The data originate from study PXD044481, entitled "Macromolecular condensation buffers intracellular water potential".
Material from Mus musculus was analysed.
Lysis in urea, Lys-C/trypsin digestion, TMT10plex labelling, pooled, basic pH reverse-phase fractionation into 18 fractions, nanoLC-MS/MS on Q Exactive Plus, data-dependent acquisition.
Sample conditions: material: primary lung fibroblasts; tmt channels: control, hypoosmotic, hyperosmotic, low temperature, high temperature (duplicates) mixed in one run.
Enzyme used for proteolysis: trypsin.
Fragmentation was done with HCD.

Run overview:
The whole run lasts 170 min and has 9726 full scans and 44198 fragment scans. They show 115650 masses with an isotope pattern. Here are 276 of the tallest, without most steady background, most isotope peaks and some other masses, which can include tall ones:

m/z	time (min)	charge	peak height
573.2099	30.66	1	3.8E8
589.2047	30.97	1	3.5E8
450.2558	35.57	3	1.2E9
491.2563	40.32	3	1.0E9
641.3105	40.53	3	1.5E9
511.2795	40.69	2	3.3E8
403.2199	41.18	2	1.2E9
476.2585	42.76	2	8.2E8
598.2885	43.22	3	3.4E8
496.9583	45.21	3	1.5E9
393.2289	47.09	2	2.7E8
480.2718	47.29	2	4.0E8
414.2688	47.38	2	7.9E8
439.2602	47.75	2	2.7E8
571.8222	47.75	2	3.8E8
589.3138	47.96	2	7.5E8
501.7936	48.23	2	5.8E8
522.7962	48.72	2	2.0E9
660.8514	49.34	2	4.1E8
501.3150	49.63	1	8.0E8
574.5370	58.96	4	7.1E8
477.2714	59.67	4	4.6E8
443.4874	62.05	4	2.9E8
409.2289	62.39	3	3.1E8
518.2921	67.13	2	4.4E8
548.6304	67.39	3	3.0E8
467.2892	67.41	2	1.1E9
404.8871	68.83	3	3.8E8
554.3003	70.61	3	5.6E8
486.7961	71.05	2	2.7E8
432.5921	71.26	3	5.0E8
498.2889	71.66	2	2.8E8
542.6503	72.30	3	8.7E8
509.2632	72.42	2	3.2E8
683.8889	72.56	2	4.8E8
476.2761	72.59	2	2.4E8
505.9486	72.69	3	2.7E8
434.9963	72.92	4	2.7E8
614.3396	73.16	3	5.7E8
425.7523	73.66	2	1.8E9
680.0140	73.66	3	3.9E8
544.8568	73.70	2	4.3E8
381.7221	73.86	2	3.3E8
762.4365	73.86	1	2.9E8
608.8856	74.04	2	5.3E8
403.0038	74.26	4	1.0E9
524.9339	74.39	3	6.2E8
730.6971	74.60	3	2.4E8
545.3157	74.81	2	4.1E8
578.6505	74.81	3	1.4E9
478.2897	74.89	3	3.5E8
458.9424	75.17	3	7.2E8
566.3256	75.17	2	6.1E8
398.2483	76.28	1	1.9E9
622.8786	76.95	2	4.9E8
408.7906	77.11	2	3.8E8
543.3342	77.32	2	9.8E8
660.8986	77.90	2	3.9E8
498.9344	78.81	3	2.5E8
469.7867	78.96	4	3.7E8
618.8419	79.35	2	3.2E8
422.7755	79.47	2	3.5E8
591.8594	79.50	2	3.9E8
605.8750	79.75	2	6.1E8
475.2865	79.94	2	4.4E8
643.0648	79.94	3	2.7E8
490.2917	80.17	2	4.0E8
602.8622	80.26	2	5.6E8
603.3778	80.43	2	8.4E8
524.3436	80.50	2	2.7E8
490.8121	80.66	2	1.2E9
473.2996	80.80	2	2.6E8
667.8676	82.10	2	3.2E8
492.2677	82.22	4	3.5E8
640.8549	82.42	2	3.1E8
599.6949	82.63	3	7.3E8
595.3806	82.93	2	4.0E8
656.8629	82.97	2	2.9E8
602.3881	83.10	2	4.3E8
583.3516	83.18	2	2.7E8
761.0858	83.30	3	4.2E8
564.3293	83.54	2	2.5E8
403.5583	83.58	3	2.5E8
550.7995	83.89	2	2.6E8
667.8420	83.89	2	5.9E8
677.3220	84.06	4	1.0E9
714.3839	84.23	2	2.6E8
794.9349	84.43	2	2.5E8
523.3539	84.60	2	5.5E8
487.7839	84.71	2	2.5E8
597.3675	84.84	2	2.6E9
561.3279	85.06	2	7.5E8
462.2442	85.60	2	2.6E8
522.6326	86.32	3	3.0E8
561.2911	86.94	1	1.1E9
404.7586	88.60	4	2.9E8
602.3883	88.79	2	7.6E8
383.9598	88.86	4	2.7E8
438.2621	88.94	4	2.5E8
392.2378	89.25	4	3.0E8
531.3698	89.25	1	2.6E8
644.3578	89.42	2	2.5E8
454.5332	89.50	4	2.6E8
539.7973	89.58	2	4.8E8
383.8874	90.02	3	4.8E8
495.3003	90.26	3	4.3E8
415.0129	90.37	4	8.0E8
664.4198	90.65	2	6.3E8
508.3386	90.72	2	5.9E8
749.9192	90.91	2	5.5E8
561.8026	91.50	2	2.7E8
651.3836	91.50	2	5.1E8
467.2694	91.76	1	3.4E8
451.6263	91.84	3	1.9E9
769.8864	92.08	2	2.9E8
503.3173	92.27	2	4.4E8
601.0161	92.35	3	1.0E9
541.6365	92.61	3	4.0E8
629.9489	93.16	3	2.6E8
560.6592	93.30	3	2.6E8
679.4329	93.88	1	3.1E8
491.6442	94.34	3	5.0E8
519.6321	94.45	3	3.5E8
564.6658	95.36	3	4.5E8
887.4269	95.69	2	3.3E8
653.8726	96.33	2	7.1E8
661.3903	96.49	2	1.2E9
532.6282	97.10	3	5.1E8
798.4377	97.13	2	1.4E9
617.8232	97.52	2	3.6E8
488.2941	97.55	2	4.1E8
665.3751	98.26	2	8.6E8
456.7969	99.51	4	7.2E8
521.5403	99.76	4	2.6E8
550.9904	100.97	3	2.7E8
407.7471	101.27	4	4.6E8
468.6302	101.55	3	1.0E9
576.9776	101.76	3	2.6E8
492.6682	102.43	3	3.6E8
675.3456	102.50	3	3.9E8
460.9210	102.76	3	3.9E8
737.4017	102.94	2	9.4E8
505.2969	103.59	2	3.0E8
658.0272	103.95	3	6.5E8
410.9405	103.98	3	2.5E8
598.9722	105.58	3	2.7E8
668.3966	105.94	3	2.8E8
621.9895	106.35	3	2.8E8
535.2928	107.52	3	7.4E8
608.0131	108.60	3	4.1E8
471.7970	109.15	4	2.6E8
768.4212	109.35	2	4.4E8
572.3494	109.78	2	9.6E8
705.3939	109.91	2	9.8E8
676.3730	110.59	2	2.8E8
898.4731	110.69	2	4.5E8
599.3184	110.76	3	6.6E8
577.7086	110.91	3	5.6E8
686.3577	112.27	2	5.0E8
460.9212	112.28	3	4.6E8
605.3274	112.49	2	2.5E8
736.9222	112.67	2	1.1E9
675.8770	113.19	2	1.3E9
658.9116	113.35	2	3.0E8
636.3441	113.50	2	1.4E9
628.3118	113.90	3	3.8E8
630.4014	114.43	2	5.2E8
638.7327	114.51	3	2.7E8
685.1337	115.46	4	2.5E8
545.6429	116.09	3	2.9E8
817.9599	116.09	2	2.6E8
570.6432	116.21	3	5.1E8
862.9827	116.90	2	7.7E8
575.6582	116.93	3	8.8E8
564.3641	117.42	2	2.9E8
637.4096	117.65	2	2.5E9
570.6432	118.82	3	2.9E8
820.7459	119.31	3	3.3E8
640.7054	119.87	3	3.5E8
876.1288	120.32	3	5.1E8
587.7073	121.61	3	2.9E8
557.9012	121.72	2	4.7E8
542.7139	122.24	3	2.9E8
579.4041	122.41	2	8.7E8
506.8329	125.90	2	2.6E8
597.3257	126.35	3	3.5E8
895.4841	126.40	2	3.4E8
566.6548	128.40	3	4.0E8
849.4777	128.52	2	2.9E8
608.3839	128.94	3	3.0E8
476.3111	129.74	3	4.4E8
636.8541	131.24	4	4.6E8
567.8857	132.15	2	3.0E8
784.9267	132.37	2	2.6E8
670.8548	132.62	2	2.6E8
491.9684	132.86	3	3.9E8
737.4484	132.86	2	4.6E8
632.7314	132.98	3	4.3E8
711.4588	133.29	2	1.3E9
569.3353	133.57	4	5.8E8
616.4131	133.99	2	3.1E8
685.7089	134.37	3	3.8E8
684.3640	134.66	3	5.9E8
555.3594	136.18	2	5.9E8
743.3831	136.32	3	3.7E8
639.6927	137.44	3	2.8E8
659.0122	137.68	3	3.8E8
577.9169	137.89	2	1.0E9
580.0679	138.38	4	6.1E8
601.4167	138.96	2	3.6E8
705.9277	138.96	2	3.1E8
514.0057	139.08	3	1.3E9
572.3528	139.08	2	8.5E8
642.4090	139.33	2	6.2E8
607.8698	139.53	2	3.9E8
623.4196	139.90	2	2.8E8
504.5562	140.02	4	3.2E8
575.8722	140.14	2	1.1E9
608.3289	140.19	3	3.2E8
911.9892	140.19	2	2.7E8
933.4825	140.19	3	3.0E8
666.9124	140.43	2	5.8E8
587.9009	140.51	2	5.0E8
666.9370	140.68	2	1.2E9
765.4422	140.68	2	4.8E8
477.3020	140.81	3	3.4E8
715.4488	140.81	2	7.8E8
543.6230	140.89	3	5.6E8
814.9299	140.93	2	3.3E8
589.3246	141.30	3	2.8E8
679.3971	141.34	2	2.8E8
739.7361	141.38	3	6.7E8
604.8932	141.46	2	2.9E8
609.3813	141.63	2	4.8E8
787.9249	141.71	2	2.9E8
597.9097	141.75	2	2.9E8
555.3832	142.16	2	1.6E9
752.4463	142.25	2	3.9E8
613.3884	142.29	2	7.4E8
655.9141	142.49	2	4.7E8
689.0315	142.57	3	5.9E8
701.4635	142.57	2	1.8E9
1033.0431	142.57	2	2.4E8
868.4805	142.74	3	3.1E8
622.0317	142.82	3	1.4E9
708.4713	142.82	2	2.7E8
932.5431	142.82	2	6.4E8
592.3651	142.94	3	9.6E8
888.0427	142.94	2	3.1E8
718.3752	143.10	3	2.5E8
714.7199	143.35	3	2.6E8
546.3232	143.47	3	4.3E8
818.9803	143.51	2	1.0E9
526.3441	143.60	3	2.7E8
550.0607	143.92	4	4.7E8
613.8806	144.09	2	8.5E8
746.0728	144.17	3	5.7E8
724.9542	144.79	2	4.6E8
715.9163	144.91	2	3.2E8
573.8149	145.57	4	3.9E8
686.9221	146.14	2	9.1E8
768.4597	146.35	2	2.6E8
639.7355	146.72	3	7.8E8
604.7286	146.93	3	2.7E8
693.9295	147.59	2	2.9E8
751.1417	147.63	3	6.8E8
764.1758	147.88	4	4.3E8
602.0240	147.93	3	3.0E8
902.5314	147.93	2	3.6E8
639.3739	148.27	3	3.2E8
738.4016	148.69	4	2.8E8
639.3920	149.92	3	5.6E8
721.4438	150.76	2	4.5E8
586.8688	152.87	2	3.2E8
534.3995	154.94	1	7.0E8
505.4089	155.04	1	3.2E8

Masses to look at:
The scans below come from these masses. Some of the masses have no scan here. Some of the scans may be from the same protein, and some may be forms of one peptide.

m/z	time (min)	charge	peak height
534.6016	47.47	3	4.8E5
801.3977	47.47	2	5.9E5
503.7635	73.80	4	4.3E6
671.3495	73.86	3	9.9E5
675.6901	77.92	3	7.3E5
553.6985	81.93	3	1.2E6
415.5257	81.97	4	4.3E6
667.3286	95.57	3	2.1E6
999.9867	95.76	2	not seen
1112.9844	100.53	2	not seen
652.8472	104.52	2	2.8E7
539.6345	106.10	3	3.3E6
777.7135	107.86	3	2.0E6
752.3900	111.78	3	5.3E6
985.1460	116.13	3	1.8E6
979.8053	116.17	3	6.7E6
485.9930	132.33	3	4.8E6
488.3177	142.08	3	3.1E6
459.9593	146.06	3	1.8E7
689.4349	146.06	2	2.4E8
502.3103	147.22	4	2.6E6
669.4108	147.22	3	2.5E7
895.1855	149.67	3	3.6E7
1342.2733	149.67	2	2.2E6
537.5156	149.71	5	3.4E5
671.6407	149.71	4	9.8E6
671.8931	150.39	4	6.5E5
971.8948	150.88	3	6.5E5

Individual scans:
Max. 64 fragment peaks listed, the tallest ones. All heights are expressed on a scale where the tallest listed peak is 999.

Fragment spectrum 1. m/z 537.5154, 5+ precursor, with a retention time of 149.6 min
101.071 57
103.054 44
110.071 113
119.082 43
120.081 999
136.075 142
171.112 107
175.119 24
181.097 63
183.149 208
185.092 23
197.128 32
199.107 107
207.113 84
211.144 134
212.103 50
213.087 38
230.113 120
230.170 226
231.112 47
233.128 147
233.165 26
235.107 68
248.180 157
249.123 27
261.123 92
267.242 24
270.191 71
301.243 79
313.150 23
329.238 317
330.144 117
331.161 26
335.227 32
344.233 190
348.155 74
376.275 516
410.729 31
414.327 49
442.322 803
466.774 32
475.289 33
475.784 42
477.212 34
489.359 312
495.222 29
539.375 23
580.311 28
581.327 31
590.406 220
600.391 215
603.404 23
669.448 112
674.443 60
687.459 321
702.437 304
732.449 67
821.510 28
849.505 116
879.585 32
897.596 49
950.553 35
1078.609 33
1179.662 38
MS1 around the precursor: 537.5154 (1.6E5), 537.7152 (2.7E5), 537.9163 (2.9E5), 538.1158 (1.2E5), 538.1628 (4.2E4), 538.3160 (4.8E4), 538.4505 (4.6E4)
Fragment matches:
120.08 → imm F
442.32 → b(2)
376.28 → y(1)
687.46 → y(4)
329.24 → b(1)
489.36 → y(2)
702.44 → b(4)
230.17 → whole tag
590.41 → y(3)
183.15 → internal-IP-CO
344.23 → y(4)++
233.13 → internal-PY-CO
136.08 → imm Y
211.14 → internal-IP
230.11 → internal-TQ
330.14 → internal-PYS-H2O
849.51 → b(5)
669.45 → y(4)-H2O
171.11 → internal-TP-CO
199.11 → internal-TP
261.12 → internal-PY
207.11 → internal-SF-CO
301.24 → a(1)
348.16 → internal-PYS
235.11 → internal-SF
181.10 → internal-TP-H2O
674.44 → a(4)
101.07 → imm Q
212.10 → internal-TQ-H2O
897.60 → y(6)
414.33 → a(2)
231.11 → internal-FT-H2O
1179.66 → b(8)
950.55 → b(6)
1078.61 → b(7)
879.59 → y(6)-H2O
335.23 → y(4)-H2O++
495.22 → internal-PYSF
821.51 → a(5)
249.12 → internal-FT
331.16 → internal-TQT
313.15 → internal-TQT-H2O
539.38 → b(3)
Possible identities:
1. [+229.1629]-VIPYFTQTPYSFLPLPTIK[+229.1629] - near certain
Source protein: Basement membrane-specific heparan sulfate proteoglycan core protein (Hspg2, Q05793)

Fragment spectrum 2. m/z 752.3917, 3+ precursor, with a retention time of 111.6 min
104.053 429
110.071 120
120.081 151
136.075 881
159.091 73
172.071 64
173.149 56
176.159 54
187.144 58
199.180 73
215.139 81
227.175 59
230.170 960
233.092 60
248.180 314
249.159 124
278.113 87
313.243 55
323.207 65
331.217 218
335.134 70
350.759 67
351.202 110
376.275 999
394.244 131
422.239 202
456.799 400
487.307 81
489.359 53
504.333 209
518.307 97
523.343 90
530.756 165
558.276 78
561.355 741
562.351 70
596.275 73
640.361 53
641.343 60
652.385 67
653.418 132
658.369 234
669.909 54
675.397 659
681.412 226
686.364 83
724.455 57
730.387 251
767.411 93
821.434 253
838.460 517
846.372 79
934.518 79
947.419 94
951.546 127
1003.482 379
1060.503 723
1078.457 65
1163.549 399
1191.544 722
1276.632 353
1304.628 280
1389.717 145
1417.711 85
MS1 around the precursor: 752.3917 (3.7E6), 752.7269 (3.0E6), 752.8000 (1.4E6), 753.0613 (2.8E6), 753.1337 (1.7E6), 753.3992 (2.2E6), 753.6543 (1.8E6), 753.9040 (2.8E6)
Fragment matches:
376.28 → y(1)
230.17 → whole tag
136.08 → imm Y
561.36 → y(3)
1060.50 → b(10)
1191.54 → b(11)
675.40 → y(4)
838.46 → y(5)
104.05 → imm M
1163.55 → a(11)
1003.48 → b(9)
1276.63 → a(12)
1304.63 → b(12)
821.43 → y(5)-NH3
730.39 → b(6)
658.37 → y(4)-NH3
504.33 → y(2)
530.76 → b(10)++
120.08 → imm F
1389.72 → a(13)
951.55 → y(6)
518.31 → b(4)
278.11 → internal-YN
1417.71 → b(13)
487.31 → y(2)-NH3
215.14 → b(2)
934.52 → y(6)-NH3
596.28 → b(11)++
199.18 → internal-LL-CO
335.13 → internal-YNG
172.07 → internal-NG
227.18 → internal-LL
187.14 → a(2)
Possible identities:
1. ITFRPDSADGMLLYNGQK[+229.1629] - near certain
Source protein: Basement membrane-specific heparan sulfate proteoglycan core protein (Hspg2, Q05793)

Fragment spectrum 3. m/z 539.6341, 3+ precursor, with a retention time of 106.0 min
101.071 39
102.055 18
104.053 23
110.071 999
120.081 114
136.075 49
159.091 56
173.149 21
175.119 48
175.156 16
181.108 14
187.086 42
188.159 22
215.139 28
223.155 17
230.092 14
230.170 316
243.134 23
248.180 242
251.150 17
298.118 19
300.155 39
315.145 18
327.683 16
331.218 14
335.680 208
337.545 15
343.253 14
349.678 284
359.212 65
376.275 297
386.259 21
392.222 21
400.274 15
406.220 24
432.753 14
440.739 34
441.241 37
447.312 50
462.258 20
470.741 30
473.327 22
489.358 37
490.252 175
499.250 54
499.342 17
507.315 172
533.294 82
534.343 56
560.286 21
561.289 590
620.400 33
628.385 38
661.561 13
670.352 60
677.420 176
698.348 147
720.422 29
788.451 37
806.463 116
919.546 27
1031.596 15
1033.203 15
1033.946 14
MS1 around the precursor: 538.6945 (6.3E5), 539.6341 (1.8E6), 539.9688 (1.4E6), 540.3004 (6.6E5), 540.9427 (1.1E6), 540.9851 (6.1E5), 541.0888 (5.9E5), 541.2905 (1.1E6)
Fragment matches:
110.07 → imm H
561.29 → b(3)
230.17 → whole tag
376.28 → y(1)
349.68 → b(4)++
677.42 → y(4)
490.25 → b(2)
507.32 → y(2)
698.35 → b(4)
806.46 → y(5)
533.29 → a(3)
359.21 → b(1)
670.35 → a(4)
499.25 → b(7)++
300.16 → internal-LEG
788.45 → y(5)-H2O
620.40 → y(3)
470.74 → b(6)++
215.14 → internal-LE-CO
919.55 → y(6)
406.22 → b(5)++
243.13 → internal-LE
104.05 → imm M
462.26 → a(2)
102.06 → imm E
223.16 → internal-HL-CO
251.15 → internal-HL
331.22 → a(1)
Possible identities:
1. [+229.1629]-EMAHLEGLMK[+229.1629] - near certain
Source protein: Neogenin (Neo1, P97798)

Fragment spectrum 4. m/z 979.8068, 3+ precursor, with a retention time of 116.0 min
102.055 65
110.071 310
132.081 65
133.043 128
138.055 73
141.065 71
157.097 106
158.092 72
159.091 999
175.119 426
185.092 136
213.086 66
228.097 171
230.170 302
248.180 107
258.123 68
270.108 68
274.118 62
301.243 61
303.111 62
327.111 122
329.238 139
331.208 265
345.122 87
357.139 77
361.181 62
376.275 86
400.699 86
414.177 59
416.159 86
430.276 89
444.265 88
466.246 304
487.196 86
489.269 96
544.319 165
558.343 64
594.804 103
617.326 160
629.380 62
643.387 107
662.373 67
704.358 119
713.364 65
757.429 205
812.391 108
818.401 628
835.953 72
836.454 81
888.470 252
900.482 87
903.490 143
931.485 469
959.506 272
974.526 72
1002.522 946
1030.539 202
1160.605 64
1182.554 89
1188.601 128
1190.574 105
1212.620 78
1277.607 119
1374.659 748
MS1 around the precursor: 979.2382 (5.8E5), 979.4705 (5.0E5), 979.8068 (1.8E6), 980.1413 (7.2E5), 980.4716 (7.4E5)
Fragment matches:
159.09 → imm W
1002.52 → b(7)
1374.66 → y(13)
818.40 → b(5)
931.49 → b(6)
175.12 → y(1)
230.17 → whole tag
959.51 → y(9)
331.21 → y(3)
888.47 → y(8)
757.43 → y(7)
1030.54 → y(10)
544.32 → y(5)
617.33 → b(3)
903.49 → a(6)
329.24 → b(1)
185.09 → internal-PS
133.04 → imm C(cam)
1188.60 → b(8)
327.11 → internal-PSC[+57.0215]-H2O
704.36 → b(4)
1277.61 → y(12)
643.39 → y(6)
157.10 → internal-VG
1190.57 → y(11)
489.27 → b(2)
430.28 → y(4)
345.12 → internal-PSC[+57.0215]
487.20 → internal-PSC[+57.0215]AA
416.16 → internal-PSC[+57.0215]A
974.53 → a(7)
158.09 → y(1)-NH3
258.12 → internal-AW
102.06 → imm E
1160.61 → a(8)
303.11 → internal-C[+57.0215]AA
274.12 → internal-WS
301.24 → a(1)
Possible identities:
1. [+229.1629]-VC[+57.0215]QSNLAWSGTEPSC[+57.0215]AAMNVNVGVR via the M+1 peak - near certain
Source protein: Sushi-repeat-containing protein SRPX (Srpx, Q9R0M3)

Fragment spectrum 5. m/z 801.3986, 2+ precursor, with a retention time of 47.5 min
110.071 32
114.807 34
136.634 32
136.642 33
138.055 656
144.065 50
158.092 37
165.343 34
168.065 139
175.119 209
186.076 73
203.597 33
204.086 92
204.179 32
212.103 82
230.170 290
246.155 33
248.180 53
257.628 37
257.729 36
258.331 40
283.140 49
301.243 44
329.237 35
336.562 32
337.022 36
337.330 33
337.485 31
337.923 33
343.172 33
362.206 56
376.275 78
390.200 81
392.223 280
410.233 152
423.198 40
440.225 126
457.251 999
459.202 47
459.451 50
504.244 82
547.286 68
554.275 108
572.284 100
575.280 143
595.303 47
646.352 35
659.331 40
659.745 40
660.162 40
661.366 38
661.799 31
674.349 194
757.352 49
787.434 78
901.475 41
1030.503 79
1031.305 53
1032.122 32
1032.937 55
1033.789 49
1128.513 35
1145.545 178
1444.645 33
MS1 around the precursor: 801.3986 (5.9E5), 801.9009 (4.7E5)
Fragment matches:
457.25 → y(4)
230.17 → whole tag
175.12 → y(1)
674.35 → b(4)
1145.55 → b(8)
575.28 → b(3)
440.23 → y(4)-NH3
572.28 → y(5)
504.24 → b(2)
212.10 → internal-PN
390.20 → b(1)
787.43 → b(5)
547.29 → a(3)
362.21 → a(1)
283.14 → internal-PNA
901.48 → b(6)
158.09 → y(1)-NH3
646.35 → a(4)
1128.51 → b(8)-NH3
246.16 → y(2)
343.17 → y(3)-NH3
Possible identities:
1. [+229.1629]-C[+57.0215]NAVINEDPNAR - near certain
Source protein: Kinesin-like protein KIF1C (Kif1c, O35071)

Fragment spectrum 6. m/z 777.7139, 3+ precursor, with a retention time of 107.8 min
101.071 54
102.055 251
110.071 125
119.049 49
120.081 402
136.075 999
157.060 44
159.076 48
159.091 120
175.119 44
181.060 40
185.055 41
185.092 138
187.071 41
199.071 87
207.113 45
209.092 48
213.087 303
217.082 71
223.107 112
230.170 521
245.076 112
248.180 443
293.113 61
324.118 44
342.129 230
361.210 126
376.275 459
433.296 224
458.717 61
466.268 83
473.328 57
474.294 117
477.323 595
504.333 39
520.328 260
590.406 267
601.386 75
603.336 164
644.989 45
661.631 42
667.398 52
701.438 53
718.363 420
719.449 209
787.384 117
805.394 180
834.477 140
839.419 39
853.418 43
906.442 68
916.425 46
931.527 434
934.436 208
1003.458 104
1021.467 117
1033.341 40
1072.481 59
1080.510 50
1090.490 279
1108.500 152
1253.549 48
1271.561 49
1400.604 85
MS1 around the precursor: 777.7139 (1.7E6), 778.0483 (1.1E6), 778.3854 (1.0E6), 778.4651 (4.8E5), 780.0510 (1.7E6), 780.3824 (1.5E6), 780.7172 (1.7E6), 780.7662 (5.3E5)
Fragment matches:
136.08 → imm Y
477.32 → y(2)
230.17 → whole tag
376.28 → y(1)
931.53 → y(6)
718.36 → b(4)
213.09 → internal-PD
1090.49 → b(8)-H2O
590.41 → y(3)
102.06 → imm E
342.13 → internal-EPD
719.45 → y(4)
934.44 → b(6)
805.39 → b(5)
603.34 → b(3)
1108.50 → b(8)
834.48 → y(5)
185.09 → internal-PD-CO
361.21 → b(1)
1021.47 → b(7)
474.29 → b(2)
787.38 → b(5)-H2O
245.08 → internal-ED
1003.46 → b(7)-H2O
199.07 → internal-SE-H2O
1400.60 → b(10)
466.27 → y(6)++
217.08 → internal-SE
906.44 → a(6)
293.11 → internal-YE
701.44 → y(4)-H2O
1080.51 → a(8)
1271.56 → b(9)
1253.55 → b(9)-H2O
916.43 → b(6)-H2O
324.12 → internal-EPD-H2O
Possible identities:
1. [+229.1629]-MLEDSESSYEPDELTK[+229.1629] - near certain
Source protein: Neogenin (Neo1, P97798)

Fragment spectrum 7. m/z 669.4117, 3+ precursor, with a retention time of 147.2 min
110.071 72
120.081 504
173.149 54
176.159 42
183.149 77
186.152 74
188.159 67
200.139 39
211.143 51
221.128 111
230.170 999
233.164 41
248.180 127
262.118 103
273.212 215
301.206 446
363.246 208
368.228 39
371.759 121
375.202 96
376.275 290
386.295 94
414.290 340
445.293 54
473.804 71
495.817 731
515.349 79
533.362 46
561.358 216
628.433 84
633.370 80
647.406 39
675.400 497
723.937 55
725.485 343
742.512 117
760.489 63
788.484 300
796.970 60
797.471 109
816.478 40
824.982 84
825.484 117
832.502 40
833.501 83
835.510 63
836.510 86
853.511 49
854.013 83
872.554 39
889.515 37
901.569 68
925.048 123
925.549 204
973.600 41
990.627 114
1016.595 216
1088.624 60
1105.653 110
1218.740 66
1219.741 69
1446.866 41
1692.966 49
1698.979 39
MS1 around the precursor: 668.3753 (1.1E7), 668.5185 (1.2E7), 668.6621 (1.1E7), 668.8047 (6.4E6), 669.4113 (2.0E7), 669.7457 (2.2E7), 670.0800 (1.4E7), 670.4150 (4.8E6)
Fragment matches:
230.17 → whole tag
495.82 → y(6)++
120.08 → imm F
675.40 → b(4)
301.21 → b(1)
725.49 → y(4)-NH3
414.29 → b(2)
788.48 → b(5)
376.28 → y(1)
561.36 → b(3)
1016.60 → b(7)
273.21 → a(1)
363.25 → y(4)-NH3++
371.76 → y(4)++
742.51 → y(4)
990.63 → y(6)
1105.65 → y(7)
797.47 → y(11)++ M+1
262.12 → internal-FN
375.20 → internal-LFN
386.30 → a(2)
628.43 → y(3)-NH3
854.01 → y(12)++ M+1
515.35 → y(2)-NH3
183.15 → internal-PL-CO
1219.74 → y(8) M+1
901.57 → b(6)
1218.74 → y(8)
760.49 → a(5)
1088.62 → y(7)-NH3
796.97 → y(11)++
445.29 → y(5)++
211.14 → internal-PL
853.51 → y(12)++
533.36 → a(3)
973.60 → y(6)-NH3
647.41 → a(4)
872.55 → y(5)-NH3
Possible identities:
1. [+229.1629]-ALFNLIDTFPLRK[+229.1629] - near certain
Source protein: Sushi-repeat-containing protein SRPX (Srpx, Q9R0M3)

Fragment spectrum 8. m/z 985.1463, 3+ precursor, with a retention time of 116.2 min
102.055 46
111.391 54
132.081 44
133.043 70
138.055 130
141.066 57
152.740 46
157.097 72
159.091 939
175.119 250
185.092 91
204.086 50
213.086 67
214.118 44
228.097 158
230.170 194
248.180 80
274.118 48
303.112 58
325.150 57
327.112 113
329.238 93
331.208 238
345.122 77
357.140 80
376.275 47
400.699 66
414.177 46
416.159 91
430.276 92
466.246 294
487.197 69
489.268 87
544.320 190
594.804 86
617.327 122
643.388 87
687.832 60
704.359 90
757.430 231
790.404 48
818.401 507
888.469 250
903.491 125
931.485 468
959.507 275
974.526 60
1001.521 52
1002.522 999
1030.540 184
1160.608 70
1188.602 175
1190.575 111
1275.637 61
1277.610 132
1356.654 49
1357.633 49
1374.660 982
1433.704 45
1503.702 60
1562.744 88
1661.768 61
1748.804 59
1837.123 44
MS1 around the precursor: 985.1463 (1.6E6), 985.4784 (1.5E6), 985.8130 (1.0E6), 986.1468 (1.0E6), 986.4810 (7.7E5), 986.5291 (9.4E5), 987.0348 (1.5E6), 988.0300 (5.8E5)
Fragment matches:
1002.52 → b(7)
1374.66 → y(13)
159.09 → imm W
818.40 → b(5)
931.49 → b(6)
959.51 → y(9)
175.12 → y(1)
888.47 → y(8)
331.21 → y(3)
757.43 → y(7)
230.17 → whole tag
544.32 → y(5)
1030.54 → y(10)
1277.61 → y(12)
903.49 → a(6)
617.33 → b(3)
327.11 → internal-PSC[+57.0215]-H2O
1190.58 → y(11)
329.24 → b(1)
430.28 → y(4)
185.09 → internal-PS
416.16 → internal-PSC[+57.0215]A
704.36 → b(4)
489.27 → b(2)
643.39 → y(6)
345.12 → internal-PSC[+57.0215]
157.10 → internal-VG
133.04 → imm C(cam)
487.20 → internal-PSC[+57.0215]AA
1661.77 → y(16)
974.53 → a(7)
687.83 → y(13)++
1503.70 → y(14)
1748.80 → y(17)
303.11 → internal-C[+57.0215]AA
1356.65 → y(13)-H2O
1357.63 → y(13)-NH3
274.12 → internal-AW[+15.9949]
790.40 → a(5)
102.06 → imm E
214.12 → internal-NV
Possible identities:
1. [+229.1629]-VC[+57.0215]QSNLAW[+15.9949]SGTEPSC[+57.0215]AAMNVNVGVR via the M+1 peak - very likely
Source protein: Sushi-repeat-containing protein SRPX (Srpx, Q9R0M3)

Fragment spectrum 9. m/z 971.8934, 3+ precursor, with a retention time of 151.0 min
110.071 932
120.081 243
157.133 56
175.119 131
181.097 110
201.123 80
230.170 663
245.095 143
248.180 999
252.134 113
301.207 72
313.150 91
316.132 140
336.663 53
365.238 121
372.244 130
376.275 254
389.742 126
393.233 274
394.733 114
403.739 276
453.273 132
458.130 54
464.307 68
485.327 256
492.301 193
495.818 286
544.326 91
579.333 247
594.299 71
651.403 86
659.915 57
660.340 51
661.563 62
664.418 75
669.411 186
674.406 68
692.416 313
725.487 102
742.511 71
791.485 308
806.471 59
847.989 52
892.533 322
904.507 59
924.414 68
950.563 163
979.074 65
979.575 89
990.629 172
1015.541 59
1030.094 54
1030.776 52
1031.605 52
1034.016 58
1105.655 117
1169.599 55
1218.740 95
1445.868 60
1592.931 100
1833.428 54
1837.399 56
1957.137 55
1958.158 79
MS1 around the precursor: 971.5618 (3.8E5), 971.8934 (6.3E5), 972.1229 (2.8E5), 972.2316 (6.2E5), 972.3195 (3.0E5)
Fragment matches:
230.17 → whole tag
892.53 → b(6)
692.42 → b(4)
791.49 → b(5)
495.82 → y(6)++
393.23 → b(1)
376.28 → y(1)
579.33 → b(3)
120.08 → imm F
492.30 → b(2)
990.63 → y(6)
316.13 → internal-PM[+15.9949]A
365.24 → a(1)
1105.66 → y(7)
725.49 → y(4)-NH3
1592.93 → y(11)
1218.74 → y(8)
544.33 → y(7)-H2O++
664.42 → a(4)
742.51 → y(4)
464.31 → a(2)
674.41 → b(4)-H2O
1445.87 → y(10)
1957.14 → y(15)-CH4SO
Possible identities:
1. [+229.1629]-YVSLVTPM[+15.9949]ALFNLIDTFPLRK[+229.1629] via the M+1 peak - very likely
2. [+229.1629]-YVSLVTP[+15.9949]MALFNLIDTFPLRK[+229.1629] via the M+1 peak - long shot
Source protein: Sushi-repeat-containing protein SRPX (Srpx, Q9R0M3)

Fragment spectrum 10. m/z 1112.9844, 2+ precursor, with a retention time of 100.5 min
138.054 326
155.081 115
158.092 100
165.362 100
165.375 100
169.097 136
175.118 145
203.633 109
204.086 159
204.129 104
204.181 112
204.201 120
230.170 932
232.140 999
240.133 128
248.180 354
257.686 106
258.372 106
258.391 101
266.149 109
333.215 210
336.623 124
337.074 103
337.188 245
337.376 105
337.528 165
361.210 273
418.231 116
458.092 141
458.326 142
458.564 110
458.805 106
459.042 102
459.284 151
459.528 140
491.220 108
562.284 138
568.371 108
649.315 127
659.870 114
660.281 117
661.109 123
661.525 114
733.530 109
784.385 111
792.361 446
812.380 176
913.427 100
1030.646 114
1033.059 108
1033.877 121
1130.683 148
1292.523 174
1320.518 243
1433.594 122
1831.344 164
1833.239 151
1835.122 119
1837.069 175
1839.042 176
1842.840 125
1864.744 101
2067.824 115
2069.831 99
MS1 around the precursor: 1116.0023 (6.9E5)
Fragment matches:
232.14 → y(2)
230.17 → whole tag
792.36 → y(8)
361.21 → b(1)
1320.52 → b(10)
333.22 → a(1)
812.38 → b(6)
1292.52 → a(10)
175.12 → y(1)
562.28 → b(4)
649.32 → b(5)
1433.59 → b(11)
418.23 → b(2)
784.39 → a(6)
491.22 → y(5)
1864.74 → y(18)
913.43 → b(7)
158.09 → y(1)-NH3
Possible identities:
1. [+229.1629]-MGGSSYTC[+57.0215]SC[+57.0215]LPGFSGDGR - near certain
Source protein: Nidogen-1 (Nid1, P10493)

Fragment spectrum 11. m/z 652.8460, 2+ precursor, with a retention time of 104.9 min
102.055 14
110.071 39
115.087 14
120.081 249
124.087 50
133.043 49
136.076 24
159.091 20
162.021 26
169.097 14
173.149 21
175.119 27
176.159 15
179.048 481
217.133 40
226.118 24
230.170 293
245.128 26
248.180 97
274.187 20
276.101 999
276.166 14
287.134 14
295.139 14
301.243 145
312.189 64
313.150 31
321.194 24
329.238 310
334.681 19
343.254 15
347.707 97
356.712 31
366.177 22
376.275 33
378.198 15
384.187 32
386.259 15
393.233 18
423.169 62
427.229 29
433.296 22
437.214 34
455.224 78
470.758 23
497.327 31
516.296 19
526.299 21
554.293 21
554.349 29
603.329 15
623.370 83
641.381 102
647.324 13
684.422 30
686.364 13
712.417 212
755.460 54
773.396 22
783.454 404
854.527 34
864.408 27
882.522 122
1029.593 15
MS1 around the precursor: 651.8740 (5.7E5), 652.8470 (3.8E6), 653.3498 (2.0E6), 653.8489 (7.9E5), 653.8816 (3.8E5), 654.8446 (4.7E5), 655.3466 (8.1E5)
Fragment matches:
276.10 → y(2)
179.05 → y(1)
783.45 → b(7)
329.24 → b(1)
230.17 → whole tag
120.08 → imm F
712.42 → b(6)
301.24 → a(1)
882.52 → b(8)
641.38 → b(5)
623.37 → b(5)-H2O
455.22 → internal-PAGSAA
423.17 → y(3)
755.46 → a(7)
133.04 → imm C(cam)
217.13 → internal-FP-CO
854.53 → a(8)
384.19 → internal-PAGSA
313.15 → internal-PAGS
497.33 → b(3)
684.42 → a(6)
554.35 → b(4)
245.13 → internal-FP
226.12 → internal-PAG
1029.59 → b(9)
169.10 → internal-PA
287.13 → internal-AGSA
Possible identities:
1. [+229.1629]-VPAGSAAVFPC[+57.0215] - near certain
Source protein: Basement membrane-specific heparan sulfate proteoglycan core protein (Hspg2, Q05793)

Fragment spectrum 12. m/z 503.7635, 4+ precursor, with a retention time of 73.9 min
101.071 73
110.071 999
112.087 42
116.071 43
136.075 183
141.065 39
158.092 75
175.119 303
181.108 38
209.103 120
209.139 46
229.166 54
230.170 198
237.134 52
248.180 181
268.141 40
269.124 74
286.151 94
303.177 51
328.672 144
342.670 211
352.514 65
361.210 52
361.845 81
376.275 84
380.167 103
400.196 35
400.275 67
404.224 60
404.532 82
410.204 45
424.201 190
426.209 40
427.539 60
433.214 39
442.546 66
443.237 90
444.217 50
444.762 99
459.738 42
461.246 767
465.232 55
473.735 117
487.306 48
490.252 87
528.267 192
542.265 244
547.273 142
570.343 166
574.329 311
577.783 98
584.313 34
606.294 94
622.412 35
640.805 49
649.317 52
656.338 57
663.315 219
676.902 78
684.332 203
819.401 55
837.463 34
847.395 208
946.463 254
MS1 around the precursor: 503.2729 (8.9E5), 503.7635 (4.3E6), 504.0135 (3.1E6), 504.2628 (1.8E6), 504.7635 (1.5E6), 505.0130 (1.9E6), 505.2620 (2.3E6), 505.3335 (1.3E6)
Fragment matches:
110.07 → imm H
461.25 → y(4)
574.33 → y(5)
175.12 → y(1)
946.46 → b(6)
542.27 → b(7)++
663.32 → b(10)++
342.67 → b(4)++
847.40 → b(5)
684.33 → b(4)
230.17 → whole tag
424.20 → b(5)++
136.08 → imm Y
547.27 → b(3)
209.10 → internal-HA
473.74 → b(6)++
380.17 → internal-HAGN
577.78 → b(8)++
286.15 → y(2)-NH3
606.29 → b(9)++
443.24 → y(4)-H2O
490.25 → b(2)
404.53 → b(9)+++
361.85 → b(7)+++
158.09 → y(1)-NH3
101.07 → imm Q
442.55 → b(10)+++
404.22 → y(3)
656.34 → y(12)-NH3++
819.40 → a(5)
361.21 → b(1)
237.13 → internal-VH
303.18 → y(2)
444.22 → y(4)-NH3
209.14 → internal-VH-CO
112.09 → imm R-NH3
181.11 → internal-HA-CO
400.20 → internal-HYV
Possible identities:
1. [+229.1629]-MEGHYVHAGNILGTQR - near certain
Source protein: Large ribosomal subunit protein bL27m (Mrpl27, Q99N92)

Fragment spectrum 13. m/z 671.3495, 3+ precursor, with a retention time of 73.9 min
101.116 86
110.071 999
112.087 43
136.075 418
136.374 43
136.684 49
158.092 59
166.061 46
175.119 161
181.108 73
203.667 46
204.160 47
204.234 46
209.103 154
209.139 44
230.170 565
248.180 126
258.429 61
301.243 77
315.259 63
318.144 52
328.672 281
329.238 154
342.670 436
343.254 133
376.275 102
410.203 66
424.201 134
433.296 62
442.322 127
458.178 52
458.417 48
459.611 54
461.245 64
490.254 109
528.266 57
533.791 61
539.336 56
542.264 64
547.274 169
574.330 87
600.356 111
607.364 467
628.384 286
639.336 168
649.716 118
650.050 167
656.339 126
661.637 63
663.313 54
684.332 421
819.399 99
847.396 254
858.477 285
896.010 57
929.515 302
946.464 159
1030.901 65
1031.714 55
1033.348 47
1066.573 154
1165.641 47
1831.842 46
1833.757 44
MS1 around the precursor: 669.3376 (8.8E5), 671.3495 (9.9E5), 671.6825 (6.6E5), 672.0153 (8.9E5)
Same neutral mass as scan 12, at another charge and at about the same time. Recurring here: that scan's b(5), b(5)++, b(6), b(7)++, b(10)++, y(1), y(4) and y(5).
Fragment matches:
110.07 → imm H
230.17 → whole tag
342.67 → b(4)++
684.33 → b(4)
136.08 → imm Y
929.52 → y(9)
858.48 → y(8)
847.40 → b(5)
547.27 → b(3)
175.12 → y(1)
946.46 → b(6)
1066.57 → y(10)
209.10 → internal-HA
424.20 → b(5)++
656.34 → y(12)-NH3++
490.25 → b(2)
819.40 → a(5)
574.33 → y(5)
181.11 → internal-HA-CO
542.26 → b(7)++
461.25 → y(4)
533.79 → y(10)++
158.09 → y(1)-NH3
663.31 → b(10)++
1165.64 → y(11)
112.09 → imm R-NH3
Possible identities:
1. [+229.1629]-MEGHYVHAGNILGTQR - near certain
Source protein: Large ribosomal subunit protein bL27m (Mrpl27, Q99N92)

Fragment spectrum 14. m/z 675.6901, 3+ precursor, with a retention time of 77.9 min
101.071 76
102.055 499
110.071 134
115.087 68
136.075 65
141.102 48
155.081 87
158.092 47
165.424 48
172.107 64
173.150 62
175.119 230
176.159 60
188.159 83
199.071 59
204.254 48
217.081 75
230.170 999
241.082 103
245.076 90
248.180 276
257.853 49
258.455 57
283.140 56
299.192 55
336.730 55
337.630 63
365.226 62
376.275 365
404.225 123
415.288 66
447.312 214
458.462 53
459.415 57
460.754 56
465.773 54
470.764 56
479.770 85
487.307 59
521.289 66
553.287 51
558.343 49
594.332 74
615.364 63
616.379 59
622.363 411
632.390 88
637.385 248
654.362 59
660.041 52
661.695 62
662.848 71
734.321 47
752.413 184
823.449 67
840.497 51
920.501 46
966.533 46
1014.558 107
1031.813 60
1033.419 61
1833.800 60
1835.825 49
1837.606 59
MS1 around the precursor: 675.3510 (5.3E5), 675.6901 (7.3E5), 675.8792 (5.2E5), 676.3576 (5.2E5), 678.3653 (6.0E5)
Fragment matches:
230.17 → whole tag
376.28 → y(1)
637.39 → y(4)
752.41 → y(5)
479.77 → b(6)++
823.45 → y(6)
615.36 → a(3)
654.36 → prec-CH4SO+++
460.75 → y(7)++
470.76 → b(6)-H2O++
553.29 → b(7)++
920.50 → y(7)
Possible identities:
1. [+229.1629]-RC[+57.0215]PTLTM[+15.9949]PAN[+0.9840]GGFK[+229.1629] - likely
Source protein: Sushi-repeat-containing protein SRPX (Srpx, Q9R0M3), if the peptide is right

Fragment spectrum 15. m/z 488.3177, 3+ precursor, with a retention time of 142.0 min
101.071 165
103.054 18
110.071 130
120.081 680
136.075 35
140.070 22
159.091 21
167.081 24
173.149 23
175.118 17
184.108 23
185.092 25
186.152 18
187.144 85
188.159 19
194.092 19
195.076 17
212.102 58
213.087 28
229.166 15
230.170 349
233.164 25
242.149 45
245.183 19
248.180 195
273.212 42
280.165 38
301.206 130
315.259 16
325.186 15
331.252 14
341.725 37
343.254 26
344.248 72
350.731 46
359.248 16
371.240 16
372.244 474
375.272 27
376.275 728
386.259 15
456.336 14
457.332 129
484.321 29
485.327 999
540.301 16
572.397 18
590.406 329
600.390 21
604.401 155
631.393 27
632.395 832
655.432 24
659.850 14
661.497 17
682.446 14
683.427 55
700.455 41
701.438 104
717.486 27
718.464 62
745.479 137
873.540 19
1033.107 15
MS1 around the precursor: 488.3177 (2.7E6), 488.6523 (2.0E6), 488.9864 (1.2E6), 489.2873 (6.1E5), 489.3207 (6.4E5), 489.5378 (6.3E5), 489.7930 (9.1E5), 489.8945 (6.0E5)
Fragment matches:
485.33 → b(3)
632.40 → b(4)
376.28 → y(1)
120.08 → imm F
372.24 → b(2)
230.17 → whole tag
590.41 → y(3)
101.07 → imm Q
604.40 → a(4)
745.48 → b(5)
301.21 → b(1)
457.33 → a(3)
701.44 → y(4)-NH3
344.25 → a(2)
718.46 → y(4)
350.73 → y(4)-H2O++
242.15 → internal-LQ
273.21 → a(1)
700.46 → y(4)-H2O
717.49 → a(5)
873.54 → b(6)
245.18 → y(2)++
572.40 → y(3)-H2O
359.25 → y(1)-NH3
Possible identities:
1. [+229.1629]-AALFLQTLK[+229.1629] - near certain
Source protein: Splicing factor, suppressor of white-apricot homolog (Sfswap, Q3USH5)

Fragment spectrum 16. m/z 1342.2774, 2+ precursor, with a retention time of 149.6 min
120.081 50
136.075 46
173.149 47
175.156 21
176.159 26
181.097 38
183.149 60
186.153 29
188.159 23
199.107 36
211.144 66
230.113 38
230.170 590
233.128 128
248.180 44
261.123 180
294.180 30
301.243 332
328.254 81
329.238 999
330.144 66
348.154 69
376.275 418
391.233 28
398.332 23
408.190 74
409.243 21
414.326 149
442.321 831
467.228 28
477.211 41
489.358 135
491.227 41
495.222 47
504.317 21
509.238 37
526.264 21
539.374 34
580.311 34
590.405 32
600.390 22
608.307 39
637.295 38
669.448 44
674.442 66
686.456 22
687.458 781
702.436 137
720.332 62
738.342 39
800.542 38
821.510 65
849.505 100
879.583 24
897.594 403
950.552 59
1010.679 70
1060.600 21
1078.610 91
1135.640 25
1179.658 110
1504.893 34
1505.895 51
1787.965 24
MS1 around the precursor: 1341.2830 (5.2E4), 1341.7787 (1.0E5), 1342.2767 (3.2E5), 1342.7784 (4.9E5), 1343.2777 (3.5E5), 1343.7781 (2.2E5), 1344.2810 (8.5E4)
The same neutral mass as scan 1, in a different charge state and at about the same time. Shared peaks include that scan's b(6), b(7), b(8), y(1), y(2), y(3), y(4) and y(6).
Fragment matches:
329.24 → b(1)
442.32 → b(2)
687.46 → y(4)
230.17 → whole tag
376.28 → y(1)
897.59 → y(6)
301.24 → a(1)
261.12 → internal-PY
414.33 → a(2)
702.44 → b(4)
489.36 → y(2)
233.13 → internal-PY-CO
1179.66 → b(8)
849.51 → b(5)
1078.61 → b(7)
408.19 → internal-PYF
1010.68 → y(7)
348.15 → internal-PYS
330.14 → internal-PYS-H2O
674.44 → a(4)
211.14 → internal-IP
821.51 → a(5)
183.15 → internal-IP-CO
950.55 → b(6)
1505.90 → y(11) M+1
120.08 → imm F
495.22 → internal-PYSF
136.08 → imm Y
669.45 → y(4)-H2O
608.31 → internal-PYSFL
738.34 → internal-PYFTQT
637.30 → internal-PYFTQ
181.10 → internal-TP-H2O
230.11 → internal-TQ
800.54 → y(5)
509.24 → internal-PYFT
199.11 → internal-TP
539.37 → b(3)
1504.89 → y(11)
590.41 → y(3)
879.58 → y(6)-H2O
1060.60 → b(7)-H2O
409.24 → internal-PLPT
Possible identities:
1. [+229.1629]-VIPYFTQTPYSFLPLPTIK[+229.1629] - near certain
Source protein: Basement membrane-specific heparan sulfate proteoglycan core protein (Hspg2, Q05793)

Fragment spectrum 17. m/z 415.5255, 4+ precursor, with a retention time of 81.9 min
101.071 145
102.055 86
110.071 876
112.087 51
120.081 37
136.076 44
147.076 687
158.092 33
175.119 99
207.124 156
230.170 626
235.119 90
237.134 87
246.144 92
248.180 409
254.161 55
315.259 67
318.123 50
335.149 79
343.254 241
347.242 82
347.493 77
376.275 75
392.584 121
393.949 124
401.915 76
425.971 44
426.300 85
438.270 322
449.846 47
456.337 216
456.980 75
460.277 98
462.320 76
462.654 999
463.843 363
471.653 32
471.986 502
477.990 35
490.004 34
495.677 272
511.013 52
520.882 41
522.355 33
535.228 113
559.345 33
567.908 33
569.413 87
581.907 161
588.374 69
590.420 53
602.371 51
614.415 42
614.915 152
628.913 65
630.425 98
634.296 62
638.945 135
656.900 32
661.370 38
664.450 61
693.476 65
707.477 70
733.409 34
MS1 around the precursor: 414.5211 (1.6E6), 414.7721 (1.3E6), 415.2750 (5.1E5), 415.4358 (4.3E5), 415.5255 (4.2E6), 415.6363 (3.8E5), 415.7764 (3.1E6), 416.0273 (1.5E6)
Fragment matches:
110.07 → imm H
147.08 → y(1)
230.17 → whole tag
471.99 → b(8)+++
463.84 → b(4)++
343.25 → b(1)
456.34 → b(2)
581.91 → b(6)-NH3++
207.12 → internal-PH-CO
101.07 → imm Q
638.95 → b(7)++
393.95 → b(6)+++
246.14 → y(2)
235.12 → internal-PH
237.13 → internal-HV
426.30 → b(7)+++
707.48 → b(8)++
315.26 → a(1)
254.16 → internal-PR
590.42 → b(6)++
112.09 → imm R-NH3
733.41 → y(6)
Possible identities:
1. [+229.1629]-LILK[+229.1629]PRPHVQ - near certain
Source protein: Nuclear envelope phosphatase-regulatory subunit 1 (Cnep1r1, Q3UJ81)

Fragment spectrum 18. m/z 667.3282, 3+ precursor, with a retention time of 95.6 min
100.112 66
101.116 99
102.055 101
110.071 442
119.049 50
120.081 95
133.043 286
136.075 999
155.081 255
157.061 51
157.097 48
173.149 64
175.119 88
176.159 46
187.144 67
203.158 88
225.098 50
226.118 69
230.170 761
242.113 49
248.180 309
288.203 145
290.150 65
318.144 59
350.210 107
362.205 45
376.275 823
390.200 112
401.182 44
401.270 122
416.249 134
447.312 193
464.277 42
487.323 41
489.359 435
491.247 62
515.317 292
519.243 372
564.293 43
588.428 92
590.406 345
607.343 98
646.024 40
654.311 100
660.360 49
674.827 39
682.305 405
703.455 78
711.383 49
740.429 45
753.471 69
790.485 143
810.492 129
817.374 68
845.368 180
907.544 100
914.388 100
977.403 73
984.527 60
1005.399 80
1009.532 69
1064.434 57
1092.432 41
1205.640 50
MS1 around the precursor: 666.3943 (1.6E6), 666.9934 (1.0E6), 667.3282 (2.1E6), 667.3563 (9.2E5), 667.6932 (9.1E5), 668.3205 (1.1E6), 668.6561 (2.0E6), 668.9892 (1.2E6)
Fragment matches:
136.08 → imm Y
376.28 → y(1)
230.17 → whole tag
489.36 → y(2)
682.31 → b(3)
519.24 → b(2)
590.41 → y(3)
133.04 → imm C(cam)
155.08 → internal-PG
845.37 → b(4)
810.49 → y(5)
390.20 → b(1)
102.06 → imm E
907.54 → y(6)
654.31 → a(3)
1005.40 → b(5)
977.40 → a(5)
753.47 → y(4)
817.37 → a(4)
491.25 → a(2)
318.14 → internal-PGY
1064.43 → a(6)
242.11 → internal-SPG
362.21 → a(1)
1092.43 → b(6)
Possible identities:
1. [+229.1629]-C[+57.0215]EYYC[+57.0215]SPGYTLK[+229.1629] via the M+1 peak - near certain
Source protein: Sushi-repeat-containing protein SRPX (Srpx, Q9R0M3)

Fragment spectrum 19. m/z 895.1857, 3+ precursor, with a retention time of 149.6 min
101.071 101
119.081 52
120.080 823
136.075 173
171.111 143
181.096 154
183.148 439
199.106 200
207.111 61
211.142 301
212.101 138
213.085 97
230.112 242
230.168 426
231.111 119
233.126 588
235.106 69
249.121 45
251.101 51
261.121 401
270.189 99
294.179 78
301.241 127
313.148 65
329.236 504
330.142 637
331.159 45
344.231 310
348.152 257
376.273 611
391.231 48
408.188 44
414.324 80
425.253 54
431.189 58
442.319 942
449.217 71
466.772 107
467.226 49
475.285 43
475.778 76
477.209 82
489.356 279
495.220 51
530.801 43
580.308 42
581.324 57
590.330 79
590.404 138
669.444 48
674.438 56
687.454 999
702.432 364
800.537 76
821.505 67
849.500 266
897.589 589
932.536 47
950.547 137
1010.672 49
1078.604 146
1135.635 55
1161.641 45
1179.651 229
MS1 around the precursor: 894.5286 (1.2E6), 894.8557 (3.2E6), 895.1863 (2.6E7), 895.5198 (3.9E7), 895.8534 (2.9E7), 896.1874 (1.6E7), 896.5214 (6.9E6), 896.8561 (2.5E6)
The same neutral mass as scan 16, in a different charge state and at about the same time. The peaks in common include scan 16's b(8), y(1), y(2), y(3), y(4), y(5), y(6) and y(7).
Fragment matches:
687.45 → y(4)
442.32 → b(2)
120.08 → imm F
330.14 → internal-PYS-H2O
376.27 → y(1)
897.59 → y(6)
233.13 → internal-PY-CO
329.24 → b(1)
183.15 → internal-IP-CO
230.17 → whole tag
261.12 → internal-PY
702.43 → b(4)
344.23 → y(4)++
211.14 → internal-IP
489.36 → y(2)
849.50 → b(5)
348.15 → internal-PYS
230.11 → internal-TQ
1179.65 → b(8)
199.11 → internal-TP
136.08 → imm Y
181.10 → internal-TP-H2O
1078.60 → b(7)
171.11 → internal-TP-CO
590.40 → y(3)
212.10 → internal-TQ-H2O
950.55 → b(6)
301.24 → a(1)
231.11 → internal-FT-H2O
101.07 → imm Q
414.32 → a(2)
800.54 → y(5)
235.11 → internal-SF
821.51 → a(5)
313.15 → internal-TQT-H2O
207.11 → internal-SF-CO
674.44 → a(4)
251.10 → internal-YS
495.22 → internal-PYSF
1010.67 → y(7)
669.44 → y(4)-H2O
932.54 → b(6)-H2O
331.16 → internal-TQT
249.12 → internal-FT
1161.64 → b(8)-H2O
408.19 → internal-PYF
Possible identities:
1. [+229.1629]-VIPYFTQTPYSFLPLPTIK[+229.1629] - near certain
Source protein: Basement membrane-specific heparan sulfate proteoglycan core protein (Hspg2, Q05793)

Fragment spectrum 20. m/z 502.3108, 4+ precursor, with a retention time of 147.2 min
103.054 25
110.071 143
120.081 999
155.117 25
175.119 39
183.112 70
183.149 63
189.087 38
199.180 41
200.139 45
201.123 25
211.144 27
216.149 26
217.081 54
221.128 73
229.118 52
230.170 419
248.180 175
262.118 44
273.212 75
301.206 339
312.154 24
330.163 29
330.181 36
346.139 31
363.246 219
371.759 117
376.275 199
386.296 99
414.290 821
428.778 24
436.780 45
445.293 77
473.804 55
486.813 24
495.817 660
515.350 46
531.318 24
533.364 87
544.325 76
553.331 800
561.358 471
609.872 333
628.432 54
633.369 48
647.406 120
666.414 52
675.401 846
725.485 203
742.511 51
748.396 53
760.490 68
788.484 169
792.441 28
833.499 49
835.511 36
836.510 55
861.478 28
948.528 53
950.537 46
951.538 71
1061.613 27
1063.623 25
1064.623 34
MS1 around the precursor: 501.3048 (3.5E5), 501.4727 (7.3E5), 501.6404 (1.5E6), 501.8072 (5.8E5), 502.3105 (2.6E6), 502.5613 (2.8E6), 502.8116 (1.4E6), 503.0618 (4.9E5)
The same neutral mass as scan 7, in a different charge state and at about the same time. Shared peaks include that scan's b(3), b(4), b(5), y(1), y(4), y(4)++, y(5)++ and y(6)++.
Fragment matches:
120.08 → imm F
675.40 → b(4)
414.29 → b(2)
553.33 → y(7)++
495.82 → y(6)++
561.36 → b(3)
230.17 → whole tag
301.21 → b(1)
609.87 → y(8)++
363.25 → y(4)-NH3++
725.49 → y(4)-NH3
376.28 → y(1)
788.48 → b(5)
647.41 → a(4)
371.76 → y(4)++
386.30 → a(2)
533.36 → a(3)
445.29 → y(5)++
544.33 → y(7)-H2O++
273.21 → a(1)
760.49 → a(5)
183.15 → internal-PL-CO
628.43 → y(3)-NH3
217.08 → internal-DT
229.12 → internal-ID
666.41 → y(9)++
742.51 → y(4)
515.35 → y(2)-NH3
436.78 → y(5)-NH3++
262.12 → internal-FN
189.09 → internal-DT-CO
330.16 → internal-IDT
211.14 → internal-PL
201.12 → internal-ID-CO
486.81 → y(6)-H2O++
312.15 → internal-IDT-H2O
Possible identities:
1. [+229.1629]-ALFNLIDTFPLRK[+229.1629] - near certain
Source protein: Sushi-repeat-containing protein SRPX (Srpx, Q9R0M3)

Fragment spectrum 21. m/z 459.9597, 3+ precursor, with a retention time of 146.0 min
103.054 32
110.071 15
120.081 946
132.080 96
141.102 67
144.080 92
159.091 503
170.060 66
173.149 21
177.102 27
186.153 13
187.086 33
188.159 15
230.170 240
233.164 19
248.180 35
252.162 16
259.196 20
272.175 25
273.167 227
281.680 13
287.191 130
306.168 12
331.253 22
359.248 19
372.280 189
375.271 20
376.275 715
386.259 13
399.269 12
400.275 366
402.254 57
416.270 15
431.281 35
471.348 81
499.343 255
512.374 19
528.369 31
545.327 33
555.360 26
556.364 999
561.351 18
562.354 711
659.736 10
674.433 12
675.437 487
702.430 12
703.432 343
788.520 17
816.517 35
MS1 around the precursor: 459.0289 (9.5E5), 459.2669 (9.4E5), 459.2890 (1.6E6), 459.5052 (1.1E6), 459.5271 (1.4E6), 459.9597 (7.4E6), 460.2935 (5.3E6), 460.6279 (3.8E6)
Fragment matches:
556.36 → b(4)
120.08 → imm F
376.28 → y(1)
562.35 → y(2)
159.09 → imm W
675.44 → y(3)
400.28 → b(2)
703.43 → b(5)
499.34 → b(3)
230.17 → whole tag
273.17 → y(2)-NH3++
372.28 → a(2)
287.19 → b(1)
471.35 → a(3)
816.52 → b(6)
545.33 → y(2)-NH3
528.37 → a(4)
259.20 → a(1)
359.25 → y(1)-NH3
788.52 → a(6)
281.68 → y(2)++
Possible identities:
1. [+229.1629]-GLVGFLWK[+229.1629] - near certain
Source protein: Nidogen-1 (Nid1, P10493)

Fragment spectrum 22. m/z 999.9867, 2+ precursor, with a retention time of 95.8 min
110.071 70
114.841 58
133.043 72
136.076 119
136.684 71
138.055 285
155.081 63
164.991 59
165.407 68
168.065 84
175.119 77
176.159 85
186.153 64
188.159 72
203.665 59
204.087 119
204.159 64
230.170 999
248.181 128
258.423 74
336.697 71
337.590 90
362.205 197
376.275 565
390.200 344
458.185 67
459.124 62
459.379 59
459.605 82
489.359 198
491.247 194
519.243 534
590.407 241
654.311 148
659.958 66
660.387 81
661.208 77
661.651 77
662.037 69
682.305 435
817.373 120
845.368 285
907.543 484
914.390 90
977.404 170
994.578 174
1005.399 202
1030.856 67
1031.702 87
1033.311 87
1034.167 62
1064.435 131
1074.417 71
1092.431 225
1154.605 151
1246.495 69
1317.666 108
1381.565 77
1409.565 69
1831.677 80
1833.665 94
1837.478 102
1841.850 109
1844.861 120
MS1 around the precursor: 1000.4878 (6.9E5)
Fragment matches:
230.17 → whole tag
376.28 → y(1)
519.24 → b(2)
907.54 → y(6)
682.31 → b(3)
390.20 → b(1)
845.37 → b(4)
590.41 → y(3)
1092.43 → b(6)
1005.40 → b(5)
489.36 → y(2)
362.21 → a(1)
491.25 → a(2)
994.58 → y(7)
977.40 → a(5)
1154.61 → y(8)
654.31 → a(3)
1064.44 → a(6)
817.37 → a(4)
136.08 → imm Y
1317.67 → y(9)
1381.57 → a(9)
133.04 → imm C(cam)
1074.42 → b(6)-H2O
1409.57 → b(9)
1246.50 → b(8)
155.08 → internal-PG
Possible identities:
1. [+229.1629]-C[+57.0215]EYYC[+57.0215]SPGYTLK[+229.1629] - near certain
Source protein: Sushi-repeat-containing protein SRPX (Srpx, Q9R0M3)

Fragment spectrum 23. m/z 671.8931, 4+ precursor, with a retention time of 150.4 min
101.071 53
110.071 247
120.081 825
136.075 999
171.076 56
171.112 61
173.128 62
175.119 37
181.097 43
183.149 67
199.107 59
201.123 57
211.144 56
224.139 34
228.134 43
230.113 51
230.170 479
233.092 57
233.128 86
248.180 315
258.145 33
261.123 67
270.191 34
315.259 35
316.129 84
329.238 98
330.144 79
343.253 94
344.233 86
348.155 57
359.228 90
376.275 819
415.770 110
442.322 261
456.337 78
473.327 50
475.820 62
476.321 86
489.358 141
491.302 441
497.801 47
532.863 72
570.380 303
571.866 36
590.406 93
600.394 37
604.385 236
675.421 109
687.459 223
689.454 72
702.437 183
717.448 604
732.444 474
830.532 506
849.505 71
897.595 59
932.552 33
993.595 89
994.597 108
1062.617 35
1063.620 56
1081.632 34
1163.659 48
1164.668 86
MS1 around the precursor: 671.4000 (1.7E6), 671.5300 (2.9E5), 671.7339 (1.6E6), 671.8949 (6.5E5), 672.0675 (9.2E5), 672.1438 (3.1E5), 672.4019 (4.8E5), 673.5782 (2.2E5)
Fragment matches:
136.08 → imm Y
120.08 → imm F
376.28 → y(1)
230.17 → whole tag
442.32 → b(2)
687.46 → y(4)
702.44 → b(4)
489.36 → y(2)
329.24 → b(1)
590.41 → y(3)
344.23 → y(4)++
233.13 → internal-PY-CO
330.14 → internal-PYS-H2O
849.51 → b(5)
183.15 → internal-IP-CO
261.12 → internal-PY
171.11 → internal-TP-CO
199.11 → internal-TP
897.60 → y(6)
348.16 → internal-PYS
211.14 → internal-IP
101.07 → imm Q
230.11 → internal-TQ
181.10 → internal-TP-H2O
Possible identities:
1. [+229.1629]-VIPYFTQTPYSFLPLPTIK[+229.1629] via the M+1 peak - near certain
Source protein: Basement membrane-specific heparan sulfate proteoglycan core protein (Hspg2, Q05793)

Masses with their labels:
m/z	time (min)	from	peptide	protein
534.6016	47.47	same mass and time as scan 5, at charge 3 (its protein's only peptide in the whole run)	[+229.1629]-C[+57.0215]NAVINEDPNAR	Kif1c (rests on one peptide)
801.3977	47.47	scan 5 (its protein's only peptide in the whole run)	[+229.1629]-C[+57.0215]NAVINEDPNAR	Kif1c (rests on one peptide)
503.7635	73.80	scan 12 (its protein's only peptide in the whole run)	[+229.1629]-MEGHYVHAGNILGTQR	Mrpl27 (rests on one peptide)
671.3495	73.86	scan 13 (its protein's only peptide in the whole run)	[+229.1629]-MEGHYVHAGNILGTQR	Mrpl27 (rests on one peptide)
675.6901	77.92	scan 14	[+229.1629]-RC[+57.0215]PTLTM[+15.9949]PAN[+0.9840]GGFK[+229.1629] (uncertain)	Srpx, if the peptide is right
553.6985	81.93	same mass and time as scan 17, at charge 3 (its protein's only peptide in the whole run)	[+229.1629]-LILK[+229.1629]PRPHVQ	Cnep1r1 (rests on one peptide)
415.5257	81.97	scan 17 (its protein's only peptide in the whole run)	[+229.1629]-LILK[+229.1629]PRPHVQ	Cnep1r1 (rests on one peptide)
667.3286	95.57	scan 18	[+229.1629]-C[+57.0215]EYYC[+57.0215]SPGYTLK[+229.1629] via the M+1 peak	Srpx
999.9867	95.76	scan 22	[+229.1629]-C[+57.0215]EYYC[+57.0215]SPGYTLK[+229.1629]	Srpx
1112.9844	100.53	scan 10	[+229.1629]-MGGSSYTC[+57.0215]SC[+57.0215]LPGFSGDGR	Nid1
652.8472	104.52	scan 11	[+229.1629]-VPAGSAAVFPC[+57.0215]	Hspg2
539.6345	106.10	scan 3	[+229.1629]-EMAHLEGLMK[+229.1629]	Neo1
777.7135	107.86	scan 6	[+229.1629]-MLEDSESSYEPDELTK[+229.1629]	Neo1
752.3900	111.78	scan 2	ITFRPDSADGMLLYNGQK[+229.1629]	Hspg2
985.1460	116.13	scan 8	[+229.1629]-VC[+57.0215]QSNLAW[+15.9949]SGTEPSC[+57.0215]AAMNVNVGVR via the M+1 peak	Srpx
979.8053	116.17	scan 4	[+229.1629]-VC[+57.0215]QSNLAWSGTEPSC[+57.0215]AAMNVNVGVR via the M+1 peak	Srpx
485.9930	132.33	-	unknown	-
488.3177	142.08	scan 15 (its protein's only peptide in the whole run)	[+229.1629]-AALFLQTLK[+229.1629]	Sfswap (rests on one peptide)
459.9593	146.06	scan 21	[+229.1629]-GLVGFLWK[+229.1629]	Nid1
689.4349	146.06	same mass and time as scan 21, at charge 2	[+229.1629]-GLVGFLWK[+229.1629]	Nid1
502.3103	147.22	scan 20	[+229.1629]-ALFNLIDTFPLRK[+229.1629]	Srpx
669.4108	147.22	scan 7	[+229.1629]-ALFNLIDTFPLRK[+229.1629]	Srpx
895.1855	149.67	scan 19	[+229.1629]-VIPYFTQTPYSFLPLPTIK[+229.1629]	Hspg2
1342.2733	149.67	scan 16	[+229.1629]-VIPYFTQTPYSFLPLPTIK[+229.1629]	Hspg2
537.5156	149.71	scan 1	[+229.1629]-VIPYFTQTPYSFLPLPTIK[+229.1629]	Hspg2
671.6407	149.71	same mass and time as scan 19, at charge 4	[+229.1629]-VIPYFTQTPYSFLPLPTIK[+229.1629]	Hspg2
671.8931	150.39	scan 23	[+229.1629]-VIPYFTQTPYSFLPLPTIK[+229.1629] via the M+1 peak	Hspg2
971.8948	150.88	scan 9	[+229.1629]-YVSLVTPM[+15.9949]ALFNLIDTFPLRK[+229.1629] via the M+1 peak (site uncertain)	Srpx

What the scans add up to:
- Scans 1, 2, 11, 16, 19 and 23: 3 peptides of Basement membrane-specific heparan sulfate proteoglycan core protein (Hspg2, Q05793). These scans cover residues 2907-2917, 2983-3001 and 3011-3028 of its 3707 residues.
- Scans 3 and 6: 2 peptides of Neogenin (Neo1, P97798). These scans cover residues 1459-1484 of its 1492 residues.
- Scans 4, 7, 8, 9, 18, 20 and 22: 4 peptides of Sushi-repeat-containing protein SRPX (Srpx, Q9R0M3). These scans cover residues 143-154, 303-327 and 429-449 of its 464 residues. Scan 14 may belong here too.
- Scans 10 and 21: 2 peptides of Nidogen-1 (Nid1, P10493). These scans cover residues 224-231 and 778-796 of its 1245 residues.